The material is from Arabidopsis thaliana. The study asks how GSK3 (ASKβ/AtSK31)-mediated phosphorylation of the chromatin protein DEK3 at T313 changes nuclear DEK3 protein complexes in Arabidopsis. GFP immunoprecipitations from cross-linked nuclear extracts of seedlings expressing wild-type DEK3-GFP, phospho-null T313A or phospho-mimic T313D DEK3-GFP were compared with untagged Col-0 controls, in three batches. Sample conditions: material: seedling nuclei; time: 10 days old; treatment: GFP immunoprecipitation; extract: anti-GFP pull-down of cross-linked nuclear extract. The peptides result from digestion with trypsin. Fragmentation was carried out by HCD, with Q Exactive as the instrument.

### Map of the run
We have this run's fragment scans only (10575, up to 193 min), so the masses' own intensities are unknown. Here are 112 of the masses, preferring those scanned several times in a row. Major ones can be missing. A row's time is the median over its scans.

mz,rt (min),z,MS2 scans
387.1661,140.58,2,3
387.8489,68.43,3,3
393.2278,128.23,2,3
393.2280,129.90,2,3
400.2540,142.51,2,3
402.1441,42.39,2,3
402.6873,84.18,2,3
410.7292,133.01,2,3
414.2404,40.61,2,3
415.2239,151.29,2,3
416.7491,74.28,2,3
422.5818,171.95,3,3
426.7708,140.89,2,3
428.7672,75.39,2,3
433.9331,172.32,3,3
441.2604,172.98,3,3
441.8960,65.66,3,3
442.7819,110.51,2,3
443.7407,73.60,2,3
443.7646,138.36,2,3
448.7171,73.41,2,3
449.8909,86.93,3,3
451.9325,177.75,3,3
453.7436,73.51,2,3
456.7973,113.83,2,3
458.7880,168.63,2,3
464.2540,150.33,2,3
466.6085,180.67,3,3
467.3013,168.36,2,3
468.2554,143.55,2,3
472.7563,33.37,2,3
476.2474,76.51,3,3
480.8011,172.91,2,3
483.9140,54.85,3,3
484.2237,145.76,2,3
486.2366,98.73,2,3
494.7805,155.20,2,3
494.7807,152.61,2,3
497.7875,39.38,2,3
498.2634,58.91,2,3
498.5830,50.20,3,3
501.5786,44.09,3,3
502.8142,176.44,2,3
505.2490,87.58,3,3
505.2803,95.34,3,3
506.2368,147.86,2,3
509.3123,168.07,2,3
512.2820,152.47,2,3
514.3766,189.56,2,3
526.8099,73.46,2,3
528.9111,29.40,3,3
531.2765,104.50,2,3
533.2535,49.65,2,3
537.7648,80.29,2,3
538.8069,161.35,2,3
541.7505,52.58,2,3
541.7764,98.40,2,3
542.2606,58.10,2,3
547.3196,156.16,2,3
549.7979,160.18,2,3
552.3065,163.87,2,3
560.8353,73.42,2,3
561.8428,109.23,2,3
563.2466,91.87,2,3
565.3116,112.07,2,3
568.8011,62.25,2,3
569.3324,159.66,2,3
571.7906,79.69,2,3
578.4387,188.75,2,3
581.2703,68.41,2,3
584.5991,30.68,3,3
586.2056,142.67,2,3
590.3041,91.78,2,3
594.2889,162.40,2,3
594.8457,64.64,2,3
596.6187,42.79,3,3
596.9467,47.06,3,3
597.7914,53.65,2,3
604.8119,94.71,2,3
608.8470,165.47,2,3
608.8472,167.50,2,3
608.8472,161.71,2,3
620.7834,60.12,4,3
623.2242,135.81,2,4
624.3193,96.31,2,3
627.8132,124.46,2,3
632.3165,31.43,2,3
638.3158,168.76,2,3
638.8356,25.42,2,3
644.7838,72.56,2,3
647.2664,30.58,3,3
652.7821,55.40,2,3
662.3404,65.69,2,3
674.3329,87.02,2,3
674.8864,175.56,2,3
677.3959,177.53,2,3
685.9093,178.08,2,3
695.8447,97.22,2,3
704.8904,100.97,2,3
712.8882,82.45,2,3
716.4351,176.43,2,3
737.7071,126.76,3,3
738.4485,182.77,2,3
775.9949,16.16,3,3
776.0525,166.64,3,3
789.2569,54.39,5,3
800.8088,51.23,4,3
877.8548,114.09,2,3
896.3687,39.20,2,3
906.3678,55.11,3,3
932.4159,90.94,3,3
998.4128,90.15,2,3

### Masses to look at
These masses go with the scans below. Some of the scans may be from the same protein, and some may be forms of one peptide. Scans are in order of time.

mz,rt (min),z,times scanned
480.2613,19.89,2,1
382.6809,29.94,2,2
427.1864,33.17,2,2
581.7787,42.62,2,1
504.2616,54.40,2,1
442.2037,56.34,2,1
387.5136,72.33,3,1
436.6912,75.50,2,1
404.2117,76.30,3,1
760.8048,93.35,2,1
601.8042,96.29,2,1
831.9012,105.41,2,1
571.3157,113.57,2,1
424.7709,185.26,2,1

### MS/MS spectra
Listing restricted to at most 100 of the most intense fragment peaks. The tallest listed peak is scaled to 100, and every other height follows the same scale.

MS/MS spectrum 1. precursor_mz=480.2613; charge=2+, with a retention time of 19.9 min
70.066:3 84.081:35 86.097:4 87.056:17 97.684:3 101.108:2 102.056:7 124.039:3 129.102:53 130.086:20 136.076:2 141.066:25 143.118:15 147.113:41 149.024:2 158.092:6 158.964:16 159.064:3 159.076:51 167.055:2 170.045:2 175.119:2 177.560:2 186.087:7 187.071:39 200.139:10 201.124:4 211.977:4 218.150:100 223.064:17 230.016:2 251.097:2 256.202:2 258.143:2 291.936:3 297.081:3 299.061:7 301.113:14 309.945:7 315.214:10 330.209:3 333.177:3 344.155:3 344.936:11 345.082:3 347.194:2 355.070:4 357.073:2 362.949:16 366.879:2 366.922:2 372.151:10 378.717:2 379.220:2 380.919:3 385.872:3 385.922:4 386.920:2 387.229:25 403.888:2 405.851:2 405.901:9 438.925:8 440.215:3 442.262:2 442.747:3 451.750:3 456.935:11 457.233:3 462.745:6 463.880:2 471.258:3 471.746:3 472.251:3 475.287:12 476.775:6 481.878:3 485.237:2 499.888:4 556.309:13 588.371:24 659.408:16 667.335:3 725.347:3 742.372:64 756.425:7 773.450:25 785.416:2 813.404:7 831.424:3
Leading candidate: GENALK[+14.0157]DAK
ID confidence: moderate
Alternative assignments: GENALKD[+14.0157]AK (very weak)
The peaks do not settle the modification site.
Fragment assignments for the first candidate: 147.11 y1, 218.15 y2, 333.18 y3, 475.29 y4, 588.37 y5, 659.41 y6, 330.21 y6(2+), 773.45 y7, 387.23 y7(2+), 451.75 y8(2+), 187.07 b2, 301.11 b3, 372.15 b4, 485.24 b5, 742.37 b7, 813.40 b8, 129.10 y1-H2O, 130.09 y1-NH3, 200.14 y2-H2O, 201.12 y2-NH3, 756.43 y7-NH3, 378.72 y7-NH3(2+), 442.75 y8-H2O(2+), 725.35 b7-NH3, 159.08 a2, 344.16 a4, 785.42 a8, 471.26 precursor-H2O(2+), 471.75 precursor-NH3(2+), 158.09 internal NA-CO, 186.09 internal NA, 256.20 internal LK[+14.0157], 258.14 internal K[+14.0157]D, 84.08 imm. K-NH3, 86.10 imm. L/I, 87.06 imm. N, 101.11 imm. K, 102.06 imm. E, 472.25 precursor-NH3(2+) iso1

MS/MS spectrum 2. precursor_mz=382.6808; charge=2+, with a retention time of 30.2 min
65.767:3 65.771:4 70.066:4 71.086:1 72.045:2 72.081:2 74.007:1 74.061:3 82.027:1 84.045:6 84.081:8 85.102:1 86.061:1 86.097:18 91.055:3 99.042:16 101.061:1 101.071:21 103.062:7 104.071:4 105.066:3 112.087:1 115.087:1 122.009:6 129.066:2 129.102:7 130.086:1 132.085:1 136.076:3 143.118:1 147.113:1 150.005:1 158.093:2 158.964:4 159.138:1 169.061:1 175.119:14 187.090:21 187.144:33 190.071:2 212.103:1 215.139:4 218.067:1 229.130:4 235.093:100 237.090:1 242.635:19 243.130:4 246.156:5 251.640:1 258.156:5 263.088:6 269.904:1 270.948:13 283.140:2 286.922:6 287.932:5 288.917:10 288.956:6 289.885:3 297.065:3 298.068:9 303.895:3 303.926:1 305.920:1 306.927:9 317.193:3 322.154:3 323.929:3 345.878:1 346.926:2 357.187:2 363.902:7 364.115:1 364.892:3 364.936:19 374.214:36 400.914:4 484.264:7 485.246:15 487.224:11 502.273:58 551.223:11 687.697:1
Leading candidate: C[+45.9877]IQGAAR
ID confidence: strong
Alternative assignments: none in contention
Fragment assignments: 175.12 y1, 246.16 y2, 317.19 y3, 374.21 y4, 502.27 y5, 251.64 y5(2+), 263.09 b2, 158.09 y1-NH3, 229.13 y2-NH3, 357.19 y4-NH3, 485.25 y5-NH3, 243.13 y5-NH3(2+), 122.01 a1, 235.09 a2, 129.07 internal GA, 84.05 imm. Q-NH3, 86.10 imm. L/I, 101.07 imm. Q, 112.09 imm. R-NH3

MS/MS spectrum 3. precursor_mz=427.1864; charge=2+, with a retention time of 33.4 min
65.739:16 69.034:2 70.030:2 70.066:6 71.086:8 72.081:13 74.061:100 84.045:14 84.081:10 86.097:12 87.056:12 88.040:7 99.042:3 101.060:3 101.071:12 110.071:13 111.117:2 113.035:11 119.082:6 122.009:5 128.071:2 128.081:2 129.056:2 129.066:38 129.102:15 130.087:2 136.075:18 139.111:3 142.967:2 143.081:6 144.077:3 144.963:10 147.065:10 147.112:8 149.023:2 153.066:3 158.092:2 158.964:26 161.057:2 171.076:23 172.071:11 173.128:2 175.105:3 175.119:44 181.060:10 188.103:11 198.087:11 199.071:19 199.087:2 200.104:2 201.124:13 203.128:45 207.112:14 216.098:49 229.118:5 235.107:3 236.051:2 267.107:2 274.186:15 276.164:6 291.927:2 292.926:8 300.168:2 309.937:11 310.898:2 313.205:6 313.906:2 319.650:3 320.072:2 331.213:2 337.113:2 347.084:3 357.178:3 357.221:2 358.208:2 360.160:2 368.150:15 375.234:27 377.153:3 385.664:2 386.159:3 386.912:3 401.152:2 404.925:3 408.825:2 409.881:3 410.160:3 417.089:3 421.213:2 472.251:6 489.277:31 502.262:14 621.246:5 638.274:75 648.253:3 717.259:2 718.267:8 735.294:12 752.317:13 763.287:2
Leading candidate: TNC[+45.9877]NTVR
ID confidence: strong
Alternative assignments: none in contention
Fragment assignments: 175.12 y1, 274.19 y2, 375.23 y3, 489.28 y4, 638.27 y5, 752.32 y6, 216.10 b2, 158.09 y1-NH3, 357.22 y3-H2O, 358.21 y3-NH3, 472.25 y4-NH3, 621.25 y5-NH3, 735.29 y6-NH3, 368.15 y6-NH3(2+), 198.09 b2-H2O, 199.07 b2-NH3, 347.08 b3-H2O, 74.06 a1, 188.10 a2, 173.13 internal TV-CO, 201.12 internal TV, 72.08 imm. V, 87.06 imm. N

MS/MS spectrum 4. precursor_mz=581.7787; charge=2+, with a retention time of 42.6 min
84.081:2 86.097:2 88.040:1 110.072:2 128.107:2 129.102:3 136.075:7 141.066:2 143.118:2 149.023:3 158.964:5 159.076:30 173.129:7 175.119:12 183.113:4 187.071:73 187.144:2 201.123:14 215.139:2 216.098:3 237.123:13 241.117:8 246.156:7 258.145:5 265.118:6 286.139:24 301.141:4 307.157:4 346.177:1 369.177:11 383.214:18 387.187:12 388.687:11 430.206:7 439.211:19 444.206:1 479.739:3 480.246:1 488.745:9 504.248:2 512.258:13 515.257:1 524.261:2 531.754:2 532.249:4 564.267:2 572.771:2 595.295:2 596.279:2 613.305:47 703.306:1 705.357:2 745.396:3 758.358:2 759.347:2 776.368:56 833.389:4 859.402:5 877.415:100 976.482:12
Leading candidate: DAVTYTEHAR
ID confidence: very strong
Alternative assignments: none in contention
Fragment assignments: 175.12 y1, 246.16 y2, 383.21 y3, 512.26 y4, 613.31 y5, 307.16 y5(2+), 776.37 y6, 388.69 y6(2+), 877.42 y7, 439.21 y7(2+), 976.48 y8, 488.75 y8(2+), 524.26 y9(2+), 187.07 b2, 286.14 b3, 387.19 b4, 595.30 y5-H2O, 596.28 y5-NH3, 758.36 y6-H2O, 759.35 y6-NH3, 859.40 y7-H2O, 430.21 y7-H2O(2+), 479.74 y8-H2O(2+), 515.26 y9-H2O(2+), 369.18 b4-H2O, 88.04 a1, 159.08 a2, 258.15 a3, 572.77 precursor-H2O(2+), 173.13 internal VT-CO, 183.11 internal VT-H2O, 201.12 internal VT, 237.12 internal TY-CO, 265.12 internal TY, 110.07 imm. H, 136.08 imm. Y

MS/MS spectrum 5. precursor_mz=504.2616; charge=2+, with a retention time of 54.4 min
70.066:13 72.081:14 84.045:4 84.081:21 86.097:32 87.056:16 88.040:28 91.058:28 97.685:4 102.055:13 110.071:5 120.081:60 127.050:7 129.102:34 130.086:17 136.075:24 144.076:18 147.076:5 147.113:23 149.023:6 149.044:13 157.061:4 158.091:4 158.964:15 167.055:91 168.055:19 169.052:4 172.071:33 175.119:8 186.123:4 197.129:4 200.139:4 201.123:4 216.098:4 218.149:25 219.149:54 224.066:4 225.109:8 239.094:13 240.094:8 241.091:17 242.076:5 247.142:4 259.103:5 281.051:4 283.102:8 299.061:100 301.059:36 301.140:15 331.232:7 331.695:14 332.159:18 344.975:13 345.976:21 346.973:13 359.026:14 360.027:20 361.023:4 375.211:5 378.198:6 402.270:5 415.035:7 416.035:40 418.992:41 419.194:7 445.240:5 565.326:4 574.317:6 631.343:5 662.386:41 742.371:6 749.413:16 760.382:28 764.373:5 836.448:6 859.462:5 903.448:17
Leading candidate: NGSSPYAIAK
ID confidence: very strong
Alternative assignments: none in contention
Fragment assignments: 147.11 y1, 218.15 y2, 331.23 y3, 402.27 y4, 565.33 y5, 662.39 y6, 331.70 y6(2+), 749.41 y7, 375.21 y7(2+), 836.45 y8, 172.07 b2, 259.10 b3, 129.10 y1-H2O, 130.09 y1-NH3, 200.14 y2-H2O, 201.12 y2-NH3, 241.09 b3-H2O, 242.08 b3-NH3, 87.06 a1, 144.08 a2, 332.16 internal PYA, 419.19 internal SPYA, 445.24 internal PYAI, 70.07 imm. P, 84.08 imm. K-NH3, 86.10 imm. L/I, 136.08 imm. Y

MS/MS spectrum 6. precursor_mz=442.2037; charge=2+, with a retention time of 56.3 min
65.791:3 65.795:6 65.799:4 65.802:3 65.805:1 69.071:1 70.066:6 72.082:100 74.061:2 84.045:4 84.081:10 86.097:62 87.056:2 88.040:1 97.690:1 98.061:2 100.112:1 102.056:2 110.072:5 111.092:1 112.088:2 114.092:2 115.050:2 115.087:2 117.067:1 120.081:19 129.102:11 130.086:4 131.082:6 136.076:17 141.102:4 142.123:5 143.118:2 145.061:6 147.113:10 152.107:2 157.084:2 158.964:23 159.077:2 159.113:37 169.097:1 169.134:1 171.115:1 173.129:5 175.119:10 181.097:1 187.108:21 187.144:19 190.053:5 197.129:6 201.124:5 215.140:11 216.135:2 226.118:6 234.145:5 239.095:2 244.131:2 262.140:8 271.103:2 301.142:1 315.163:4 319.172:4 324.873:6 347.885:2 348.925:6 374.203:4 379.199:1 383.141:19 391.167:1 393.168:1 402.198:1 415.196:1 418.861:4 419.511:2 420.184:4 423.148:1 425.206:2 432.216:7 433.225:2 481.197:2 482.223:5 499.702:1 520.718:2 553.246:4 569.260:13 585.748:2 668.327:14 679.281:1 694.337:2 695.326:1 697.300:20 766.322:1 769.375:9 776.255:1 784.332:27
Leading candidate: VSGSGIC[+45.9877]SK
ID confidence: strong
Alternative assignments: none in contention
Fragment assignments: 147.11 y1, 234.15 y2, 383.14 y3, 553.25 y5, 697.30 y7, 784.33 y8, 187.11 b2, 244.13 b3, 129.10 y1-H2O, 130.09 y1-NH3, 766.32 y8-H2O, 169.10 b2-H2O, 226.12 b3-H2O, 159.11 a2, 216.14 a3, 117.07 internal SG-CO, 145.06 internal SG, 72.08 imm. V, 84.08 imm. K-NH3, 86.10 imm. L/I

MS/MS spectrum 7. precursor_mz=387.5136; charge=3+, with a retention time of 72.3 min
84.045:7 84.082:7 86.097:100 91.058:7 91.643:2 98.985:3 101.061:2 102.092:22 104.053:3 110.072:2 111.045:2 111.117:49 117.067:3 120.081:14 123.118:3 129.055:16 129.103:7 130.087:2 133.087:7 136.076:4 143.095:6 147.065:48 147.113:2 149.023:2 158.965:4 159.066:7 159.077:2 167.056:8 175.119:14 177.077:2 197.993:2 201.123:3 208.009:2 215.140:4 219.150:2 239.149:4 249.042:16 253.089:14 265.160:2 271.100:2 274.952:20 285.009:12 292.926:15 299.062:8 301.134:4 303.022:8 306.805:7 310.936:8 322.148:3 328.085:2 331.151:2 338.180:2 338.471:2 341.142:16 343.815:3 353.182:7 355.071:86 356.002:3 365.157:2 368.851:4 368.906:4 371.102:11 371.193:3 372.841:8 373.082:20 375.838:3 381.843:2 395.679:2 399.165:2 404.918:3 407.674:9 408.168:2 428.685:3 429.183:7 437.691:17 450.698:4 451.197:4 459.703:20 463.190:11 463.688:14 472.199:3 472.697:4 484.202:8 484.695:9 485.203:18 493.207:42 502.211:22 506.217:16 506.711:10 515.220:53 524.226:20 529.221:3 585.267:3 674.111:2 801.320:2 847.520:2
Leading candidate: LEQEIATYR and a calcium ion in place of two protons (+37.947 Da), position not fixed by the fragments
ID confidence: strong
Alternative assignments: none in contention
Fragment assignments: 175.12 y1, 338.18 y2, 395.68 y6(2+), 459.70 y7(2+), 306.81 y7(3+), 524.23 y8(2+), 371.19 b3, 450.70 y7-H2O(2+), 515.22 y8-H2O(2+), 353.18 b3-H2O, 215.14 a2, 381.84 precursor-NH3(3+), 84.05 imm. E-H2O, 86.10 imm. L/I, 136.08 imm. Y, 451.20 y7-H2O(2+) iso1

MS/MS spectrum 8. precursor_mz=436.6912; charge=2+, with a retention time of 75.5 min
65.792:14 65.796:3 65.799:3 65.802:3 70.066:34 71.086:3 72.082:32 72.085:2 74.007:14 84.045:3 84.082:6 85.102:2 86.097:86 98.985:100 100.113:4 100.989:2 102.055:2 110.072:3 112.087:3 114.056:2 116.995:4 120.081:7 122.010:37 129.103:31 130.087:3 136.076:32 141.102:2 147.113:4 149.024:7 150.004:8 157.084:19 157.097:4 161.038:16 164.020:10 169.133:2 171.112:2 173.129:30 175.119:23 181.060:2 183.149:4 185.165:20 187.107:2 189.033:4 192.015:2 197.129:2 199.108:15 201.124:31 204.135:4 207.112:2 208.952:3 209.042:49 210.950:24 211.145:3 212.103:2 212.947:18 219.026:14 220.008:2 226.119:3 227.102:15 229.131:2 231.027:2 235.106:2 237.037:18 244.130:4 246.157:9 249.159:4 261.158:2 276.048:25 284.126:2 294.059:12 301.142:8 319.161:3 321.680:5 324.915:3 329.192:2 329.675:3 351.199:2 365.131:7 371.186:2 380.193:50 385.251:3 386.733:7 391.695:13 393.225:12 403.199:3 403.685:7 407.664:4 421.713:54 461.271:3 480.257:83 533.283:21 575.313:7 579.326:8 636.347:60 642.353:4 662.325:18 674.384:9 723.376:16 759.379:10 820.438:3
Leading candidate: C[+45.9877]SGVSFAR
ID confidence: strong
Alternative assignments: none in contention
Fragment assignments: 175.12 y1, 246.16 y2, 393.23 y3, 480.26 y4, 579.33 y5, 636.35 y6, 723.38 y7, 237.04 b2, 294.06 b3, 229.13 y2-NH3, 219.03 b2-H2O, 276.05 b3-H2O, 122.01 a1, 209.04 a2, 226.12 internal SGV-H2O, 244.13 internal SGV, 72.08 imm. V, 112.09 imm. R-NH3, 120.08 imm. F

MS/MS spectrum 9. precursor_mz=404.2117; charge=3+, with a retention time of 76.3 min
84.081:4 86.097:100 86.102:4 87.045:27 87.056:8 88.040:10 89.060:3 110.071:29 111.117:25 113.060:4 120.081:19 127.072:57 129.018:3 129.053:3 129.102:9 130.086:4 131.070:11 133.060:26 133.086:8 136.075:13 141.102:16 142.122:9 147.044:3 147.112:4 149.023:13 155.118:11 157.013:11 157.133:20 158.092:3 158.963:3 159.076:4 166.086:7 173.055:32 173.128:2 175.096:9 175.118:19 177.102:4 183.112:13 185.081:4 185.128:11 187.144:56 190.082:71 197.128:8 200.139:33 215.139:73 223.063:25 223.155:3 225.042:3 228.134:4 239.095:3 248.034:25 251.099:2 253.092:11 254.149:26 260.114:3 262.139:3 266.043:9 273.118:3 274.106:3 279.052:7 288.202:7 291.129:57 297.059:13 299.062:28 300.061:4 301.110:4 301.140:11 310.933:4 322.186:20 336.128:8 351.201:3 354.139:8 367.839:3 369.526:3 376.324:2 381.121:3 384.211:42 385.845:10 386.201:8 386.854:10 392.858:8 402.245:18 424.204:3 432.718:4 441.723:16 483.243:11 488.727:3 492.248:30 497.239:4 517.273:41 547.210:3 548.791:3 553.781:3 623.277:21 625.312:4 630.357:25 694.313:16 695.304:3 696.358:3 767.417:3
Leading candidate: NLTDHIDNIR
ID confidence: very strong
Alternative assignments: none in contention
Fragment assignments: 175.12 y1, 288.20 y2, 402.25 y3, 517.27 y4, 630.36 y5, 767.42 y6, 384.21 y6(2+), 441.72 y7(2+), 492.25 y8(2+), 548.79 y9(2+), 228.13 b2, 158.09 y1-NH3, 432.72 y7-H2O(2+), 483.24 y8-H2O(2+), 87.06 a1, 200.14 a2, 336.13 internal TDH-H2O, 354.14 internal TDH, 86.10 imm. L/I, 88.04 imm. D, 110.07 imm. H

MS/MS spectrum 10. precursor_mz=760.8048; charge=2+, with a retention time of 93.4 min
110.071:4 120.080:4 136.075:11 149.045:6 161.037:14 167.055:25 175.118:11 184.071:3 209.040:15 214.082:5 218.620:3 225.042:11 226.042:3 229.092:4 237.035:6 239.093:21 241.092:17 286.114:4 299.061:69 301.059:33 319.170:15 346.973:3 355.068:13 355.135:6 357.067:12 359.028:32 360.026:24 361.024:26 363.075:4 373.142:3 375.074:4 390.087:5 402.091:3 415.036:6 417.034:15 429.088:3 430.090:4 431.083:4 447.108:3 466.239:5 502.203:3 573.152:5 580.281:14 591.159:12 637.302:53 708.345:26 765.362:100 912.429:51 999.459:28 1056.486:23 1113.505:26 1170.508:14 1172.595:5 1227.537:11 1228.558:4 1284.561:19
Leading candidate: SC[+45.9877]GGGGGSFGAGGGFGSR
ID confidence: strong
Alternative assignments: none in contention
Fragment assignments: 175.12 y1, 319.17 y3, 466.24 y4, 580.28 y6, 637.30 y7, 708.35 y8, 765.36 y9, 912.43 y10, 999.46 y11, 1056.49 y12, 1113.51 y13, 1227.54 y15, 1284.56 y16, 237.04 b2, 390.09 b5-H2O, 447.11 b6-H2O, 591.16 b8-H2O, 209.04 a2, 229.09 internal GGGG, 120.08 imm. F

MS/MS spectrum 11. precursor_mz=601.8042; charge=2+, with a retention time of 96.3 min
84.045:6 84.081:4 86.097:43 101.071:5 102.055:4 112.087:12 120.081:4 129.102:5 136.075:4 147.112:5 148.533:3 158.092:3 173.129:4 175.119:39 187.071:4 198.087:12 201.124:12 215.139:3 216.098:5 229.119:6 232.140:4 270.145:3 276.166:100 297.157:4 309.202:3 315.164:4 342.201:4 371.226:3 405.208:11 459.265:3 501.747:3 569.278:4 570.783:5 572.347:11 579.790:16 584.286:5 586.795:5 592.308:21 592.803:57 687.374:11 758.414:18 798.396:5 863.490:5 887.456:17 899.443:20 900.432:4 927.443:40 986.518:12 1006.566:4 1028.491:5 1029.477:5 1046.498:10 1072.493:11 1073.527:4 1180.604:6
Leading candidate: ISGLIYEETR, carrying a sodium ion in place of a proton (+21.982 Da) at an undetermined site
ID confidence: strong
Alternative assignments: none in contention
Fragment assignments: 175.12 y1, 276.17 y2, 405.21 y3, 501.75 y8(2+), 201.12 b2, 371.23 b4, 798.40 b7, 927.44 b8, 1028.49 b9, 158.09 y1-NH3, 1072.49 y9-NH3, 173.13 a2, 899.44 a8, 592.80 precursor-H2O(2+), 84.05 imm. E-H2O, 86.10 imm. L/I, 102.06 imm. E, 112.09 imm. R-NH3, 136.08 imm. Y

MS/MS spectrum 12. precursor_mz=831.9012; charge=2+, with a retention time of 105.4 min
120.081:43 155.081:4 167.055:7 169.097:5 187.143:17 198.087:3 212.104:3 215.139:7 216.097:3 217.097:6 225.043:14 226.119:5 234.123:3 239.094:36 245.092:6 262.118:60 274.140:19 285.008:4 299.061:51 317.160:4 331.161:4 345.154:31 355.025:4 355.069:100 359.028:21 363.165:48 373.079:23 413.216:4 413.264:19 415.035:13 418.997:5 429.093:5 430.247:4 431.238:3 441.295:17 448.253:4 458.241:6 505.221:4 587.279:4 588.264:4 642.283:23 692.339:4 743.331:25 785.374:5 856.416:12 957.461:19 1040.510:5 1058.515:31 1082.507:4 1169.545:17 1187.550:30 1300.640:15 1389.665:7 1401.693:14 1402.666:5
Leading candidate: FNTLETTLTHSSGPAS
ID confidence: very strong
Alternative assignments: none in contention
Fragment assignments: 274.14 y3, 331.16 y4, 505.22 y6, 642.28 y7, 743.33 y8, 856.42 y9, 957.46 y10, 1058.52 y11, 1187.55 y12, 1300.64 y13, 1401.69 y14, 262.12 b2, 363.17 b3, 1389.67 b13, 1040.51 y11-H2O, 1169.55 y12-H2O, 692.34 y14-H2O(2+), 245.09 b2-NH3, 345.15 b3-H2O, 458.24 b4-H2O, 587.28 b5-H2O, 588.26 b5-NH3, 234.12 a2, 155.08 internal GP, 169.10 internal PA, 187.14 internal TL-CO, 198.09 internal NT-H2O, 215.14 internal TL, 216.10 internal NT, 226.12 internal GPA, 120.08 imm. F

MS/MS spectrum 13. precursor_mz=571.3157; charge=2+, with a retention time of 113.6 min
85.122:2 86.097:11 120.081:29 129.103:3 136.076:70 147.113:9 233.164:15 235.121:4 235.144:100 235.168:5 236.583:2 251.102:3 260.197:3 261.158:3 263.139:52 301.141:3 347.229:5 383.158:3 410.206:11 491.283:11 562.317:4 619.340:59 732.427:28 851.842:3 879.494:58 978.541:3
Leading candidate: YVFLGAGSSLK
ID confidence: very strong
Alternative assignments: none in contention
Fragment assignments: 147.11 y1, 260.20 y2, 347.23 y3, 491.28 y5, 562.32 y6, 619.34 y7, 732.43 y8, 879.49 y9, 263.14 b2, 410.21 b3, 129.10 y1-H2O, 235.14 a2, 233.16 internal FL-CO, 261.16 internal FL, 86.10 imm. L/I, 120.08 imm. F, 136.08 imm. Y

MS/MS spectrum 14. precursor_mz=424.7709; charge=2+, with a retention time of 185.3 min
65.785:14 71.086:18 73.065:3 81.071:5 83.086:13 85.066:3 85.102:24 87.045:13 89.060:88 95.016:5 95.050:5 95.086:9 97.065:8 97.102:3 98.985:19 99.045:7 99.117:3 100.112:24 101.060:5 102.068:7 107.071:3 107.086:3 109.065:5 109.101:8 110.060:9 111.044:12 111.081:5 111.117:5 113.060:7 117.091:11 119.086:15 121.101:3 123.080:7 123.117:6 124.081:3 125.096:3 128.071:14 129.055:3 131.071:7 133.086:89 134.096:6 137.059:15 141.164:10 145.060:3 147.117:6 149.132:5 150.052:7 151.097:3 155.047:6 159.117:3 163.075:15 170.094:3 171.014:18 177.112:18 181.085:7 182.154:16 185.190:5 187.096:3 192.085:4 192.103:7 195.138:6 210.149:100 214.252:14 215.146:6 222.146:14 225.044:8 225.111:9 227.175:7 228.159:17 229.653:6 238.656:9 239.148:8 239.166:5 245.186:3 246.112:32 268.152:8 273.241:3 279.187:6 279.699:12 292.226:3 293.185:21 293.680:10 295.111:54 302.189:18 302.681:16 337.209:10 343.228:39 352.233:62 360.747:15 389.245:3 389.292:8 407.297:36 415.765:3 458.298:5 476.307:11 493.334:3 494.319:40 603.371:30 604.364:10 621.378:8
Leading candidate: no peptide assigned

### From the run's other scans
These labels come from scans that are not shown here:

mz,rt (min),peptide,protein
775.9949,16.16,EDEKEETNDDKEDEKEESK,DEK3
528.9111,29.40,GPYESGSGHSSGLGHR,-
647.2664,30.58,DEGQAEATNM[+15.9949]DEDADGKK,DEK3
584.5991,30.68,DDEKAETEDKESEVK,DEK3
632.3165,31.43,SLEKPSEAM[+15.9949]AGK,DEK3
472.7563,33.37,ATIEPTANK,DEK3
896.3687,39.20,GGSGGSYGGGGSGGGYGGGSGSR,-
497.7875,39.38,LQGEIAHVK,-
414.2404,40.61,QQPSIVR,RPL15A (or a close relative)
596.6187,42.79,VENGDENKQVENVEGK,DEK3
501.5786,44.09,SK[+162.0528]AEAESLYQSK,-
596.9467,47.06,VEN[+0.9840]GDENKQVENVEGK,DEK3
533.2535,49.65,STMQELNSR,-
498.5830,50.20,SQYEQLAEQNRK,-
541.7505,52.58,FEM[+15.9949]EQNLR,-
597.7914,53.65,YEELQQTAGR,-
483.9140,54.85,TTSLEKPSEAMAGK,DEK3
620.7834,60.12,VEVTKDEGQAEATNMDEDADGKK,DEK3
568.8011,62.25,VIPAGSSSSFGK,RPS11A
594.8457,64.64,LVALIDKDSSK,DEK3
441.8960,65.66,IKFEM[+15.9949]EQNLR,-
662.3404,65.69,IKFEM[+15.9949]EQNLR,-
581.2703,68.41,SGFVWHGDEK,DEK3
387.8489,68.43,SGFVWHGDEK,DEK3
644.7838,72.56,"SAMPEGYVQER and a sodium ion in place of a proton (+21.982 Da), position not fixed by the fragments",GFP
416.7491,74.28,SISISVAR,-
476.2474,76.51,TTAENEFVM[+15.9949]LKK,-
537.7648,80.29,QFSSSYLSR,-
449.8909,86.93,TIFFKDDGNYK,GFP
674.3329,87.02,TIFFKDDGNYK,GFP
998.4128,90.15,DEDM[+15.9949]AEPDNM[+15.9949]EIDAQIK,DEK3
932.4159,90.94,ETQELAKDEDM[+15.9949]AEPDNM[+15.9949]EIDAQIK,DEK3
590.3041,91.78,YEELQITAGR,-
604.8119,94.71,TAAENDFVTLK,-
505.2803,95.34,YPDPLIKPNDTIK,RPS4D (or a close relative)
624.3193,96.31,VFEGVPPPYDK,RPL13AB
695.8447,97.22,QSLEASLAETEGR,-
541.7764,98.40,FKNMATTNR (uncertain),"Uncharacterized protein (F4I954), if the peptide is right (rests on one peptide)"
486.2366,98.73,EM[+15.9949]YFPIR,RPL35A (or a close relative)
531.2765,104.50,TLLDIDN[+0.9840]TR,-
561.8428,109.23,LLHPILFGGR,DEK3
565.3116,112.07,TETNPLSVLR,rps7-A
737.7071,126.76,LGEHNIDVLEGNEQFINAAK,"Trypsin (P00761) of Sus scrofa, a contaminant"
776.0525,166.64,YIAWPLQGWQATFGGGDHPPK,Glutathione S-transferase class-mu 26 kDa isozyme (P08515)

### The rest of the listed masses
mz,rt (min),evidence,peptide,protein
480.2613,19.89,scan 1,GENALK[+14.0157]DAK (site uncertain),-
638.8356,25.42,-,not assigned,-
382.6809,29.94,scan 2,C[+45.9877]IQGAAR,LTP5 (or a close relative)
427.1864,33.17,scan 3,TNC[+45.9877]NTVR,LTP5 (or a close relative)
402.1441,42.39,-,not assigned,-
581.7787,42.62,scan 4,DAVTYTEHAR,At1g07660
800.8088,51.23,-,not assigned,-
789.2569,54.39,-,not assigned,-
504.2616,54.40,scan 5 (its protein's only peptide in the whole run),NGSSPYAIAK,hypothetical protein (A0A178VX64) (rests on one peptide)
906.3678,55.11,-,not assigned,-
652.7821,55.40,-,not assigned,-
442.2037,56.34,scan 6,VSGSGIC[+45.9877]SK,RPL13AB (or a close relative)
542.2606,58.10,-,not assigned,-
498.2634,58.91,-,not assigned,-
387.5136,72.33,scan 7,"LEQEIATYR and a calcium ion in place of two protons (+37.947 Da), position not fixed by the fragments",-
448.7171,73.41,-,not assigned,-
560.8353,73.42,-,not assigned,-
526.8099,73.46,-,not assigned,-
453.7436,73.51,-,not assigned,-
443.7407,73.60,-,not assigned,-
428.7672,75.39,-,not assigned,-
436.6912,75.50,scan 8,C[+45.9877]SGVSFAR,CRA1
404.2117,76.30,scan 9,NLTDHIDNIR,TOP1A
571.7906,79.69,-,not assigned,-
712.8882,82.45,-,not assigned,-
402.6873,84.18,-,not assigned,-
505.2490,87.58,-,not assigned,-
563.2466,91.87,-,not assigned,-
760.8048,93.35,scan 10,SC[+45.9877]GGGGGSFGAGGGFGSR,-
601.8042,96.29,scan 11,"ISGLIYEETR plus a sodium ion in place of a proton (+21.982 Da), site not determined",At1g07660
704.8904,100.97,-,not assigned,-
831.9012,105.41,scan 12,FNTLETTLTHSSGPAS,CRA1
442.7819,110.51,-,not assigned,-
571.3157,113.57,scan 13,YVFLGAGSSLK,TOP1A
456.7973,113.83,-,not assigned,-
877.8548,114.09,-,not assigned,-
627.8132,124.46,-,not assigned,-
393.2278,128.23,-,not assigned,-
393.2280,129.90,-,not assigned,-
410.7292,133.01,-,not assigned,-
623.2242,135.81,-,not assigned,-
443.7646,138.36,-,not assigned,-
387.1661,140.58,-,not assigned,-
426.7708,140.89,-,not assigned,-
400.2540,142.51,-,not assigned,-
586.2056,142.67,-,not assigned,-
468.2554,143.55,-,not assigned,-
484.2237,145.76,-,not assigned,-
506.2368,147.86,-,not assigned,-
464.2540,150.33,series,"probably a PEG-type polymer or detergent, one of a series with steps of C2H4O",-
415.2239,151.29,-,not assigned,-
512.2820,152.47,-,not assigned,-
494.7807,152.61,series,"probably a PEG-type polymer or detergent, one of a series with steps of C2H4O",-
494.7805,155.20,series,"probably a PEG-type polymer or detergent, one of a series with steps of C2H4O",-
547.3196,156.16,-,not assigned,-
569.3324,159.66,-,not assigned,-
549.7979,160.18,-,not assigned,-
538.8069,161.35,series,"probably a PEG-type polymer or detergent, one of a series with steps of C2H4O",-
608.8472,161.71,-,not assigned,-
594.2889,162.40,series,"probably a PEG-type polymer or detergent, one of a series with steps of C2H4O",-
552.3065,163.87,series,"probably a PEG-type polymer or detergent, one of a series with steps of C2H4O",-
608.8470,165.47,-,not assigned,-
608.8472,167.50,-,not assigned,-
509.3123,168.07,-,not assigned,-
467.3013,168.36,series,"probably a PEG-type polymer or detergent, one of a series with steps of C2H4O",-
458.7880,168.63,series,"probably a PEG-type polymer or detergent, one of a series with steps of C2H4O",-
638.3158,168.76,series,"probably a PEG-type polymer or detergent, one of a series with steps of C2H4O",-
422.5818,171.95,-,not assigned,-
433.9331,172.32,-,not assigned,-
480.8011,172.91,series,"probably a PEG-type polymer or detergent, one of a series with steps of C2H4O",-
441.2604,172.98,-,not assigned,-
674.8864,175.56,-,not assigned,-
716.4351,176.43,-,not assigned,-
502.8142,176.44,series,"probably a PEG-type polymer or detergent, one of a series with steps of C2H4O",-
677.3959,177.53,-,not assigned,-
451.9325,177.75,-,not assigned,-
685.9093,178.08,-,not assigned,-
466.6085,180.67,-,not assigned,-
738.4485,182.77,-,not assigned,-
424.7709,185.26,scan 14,not assigned,-
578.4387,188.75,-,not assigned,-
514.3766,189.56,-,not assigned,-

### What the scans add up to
- Scans 2 and 3: 2 peptides of Non-specific lipid-transfer protein 5 (LTP5, Q9XFS7). These scans cover residues 76-82 and 112-118 of its 118 residues. Each could also come from a close relative.
- Scans 4 and 11: 2 peptides of Histone H4 (At1g07660, P59259). These scans cover residues 47-56 and 69-78 of its 103 residues.
- Scans 8 and 12: 2 peptides of 12S seed storage protein CRA1 (CRA1, P15455). These scans cover residues 69-76 and 448-463 of its 472 residues.
- Scans 9 and 13: 2 peptides of DNA topoisomerase 1 alpha (TOP1A, P30181). These scans cover residues 578-588 and 601-610 of its 916 residues.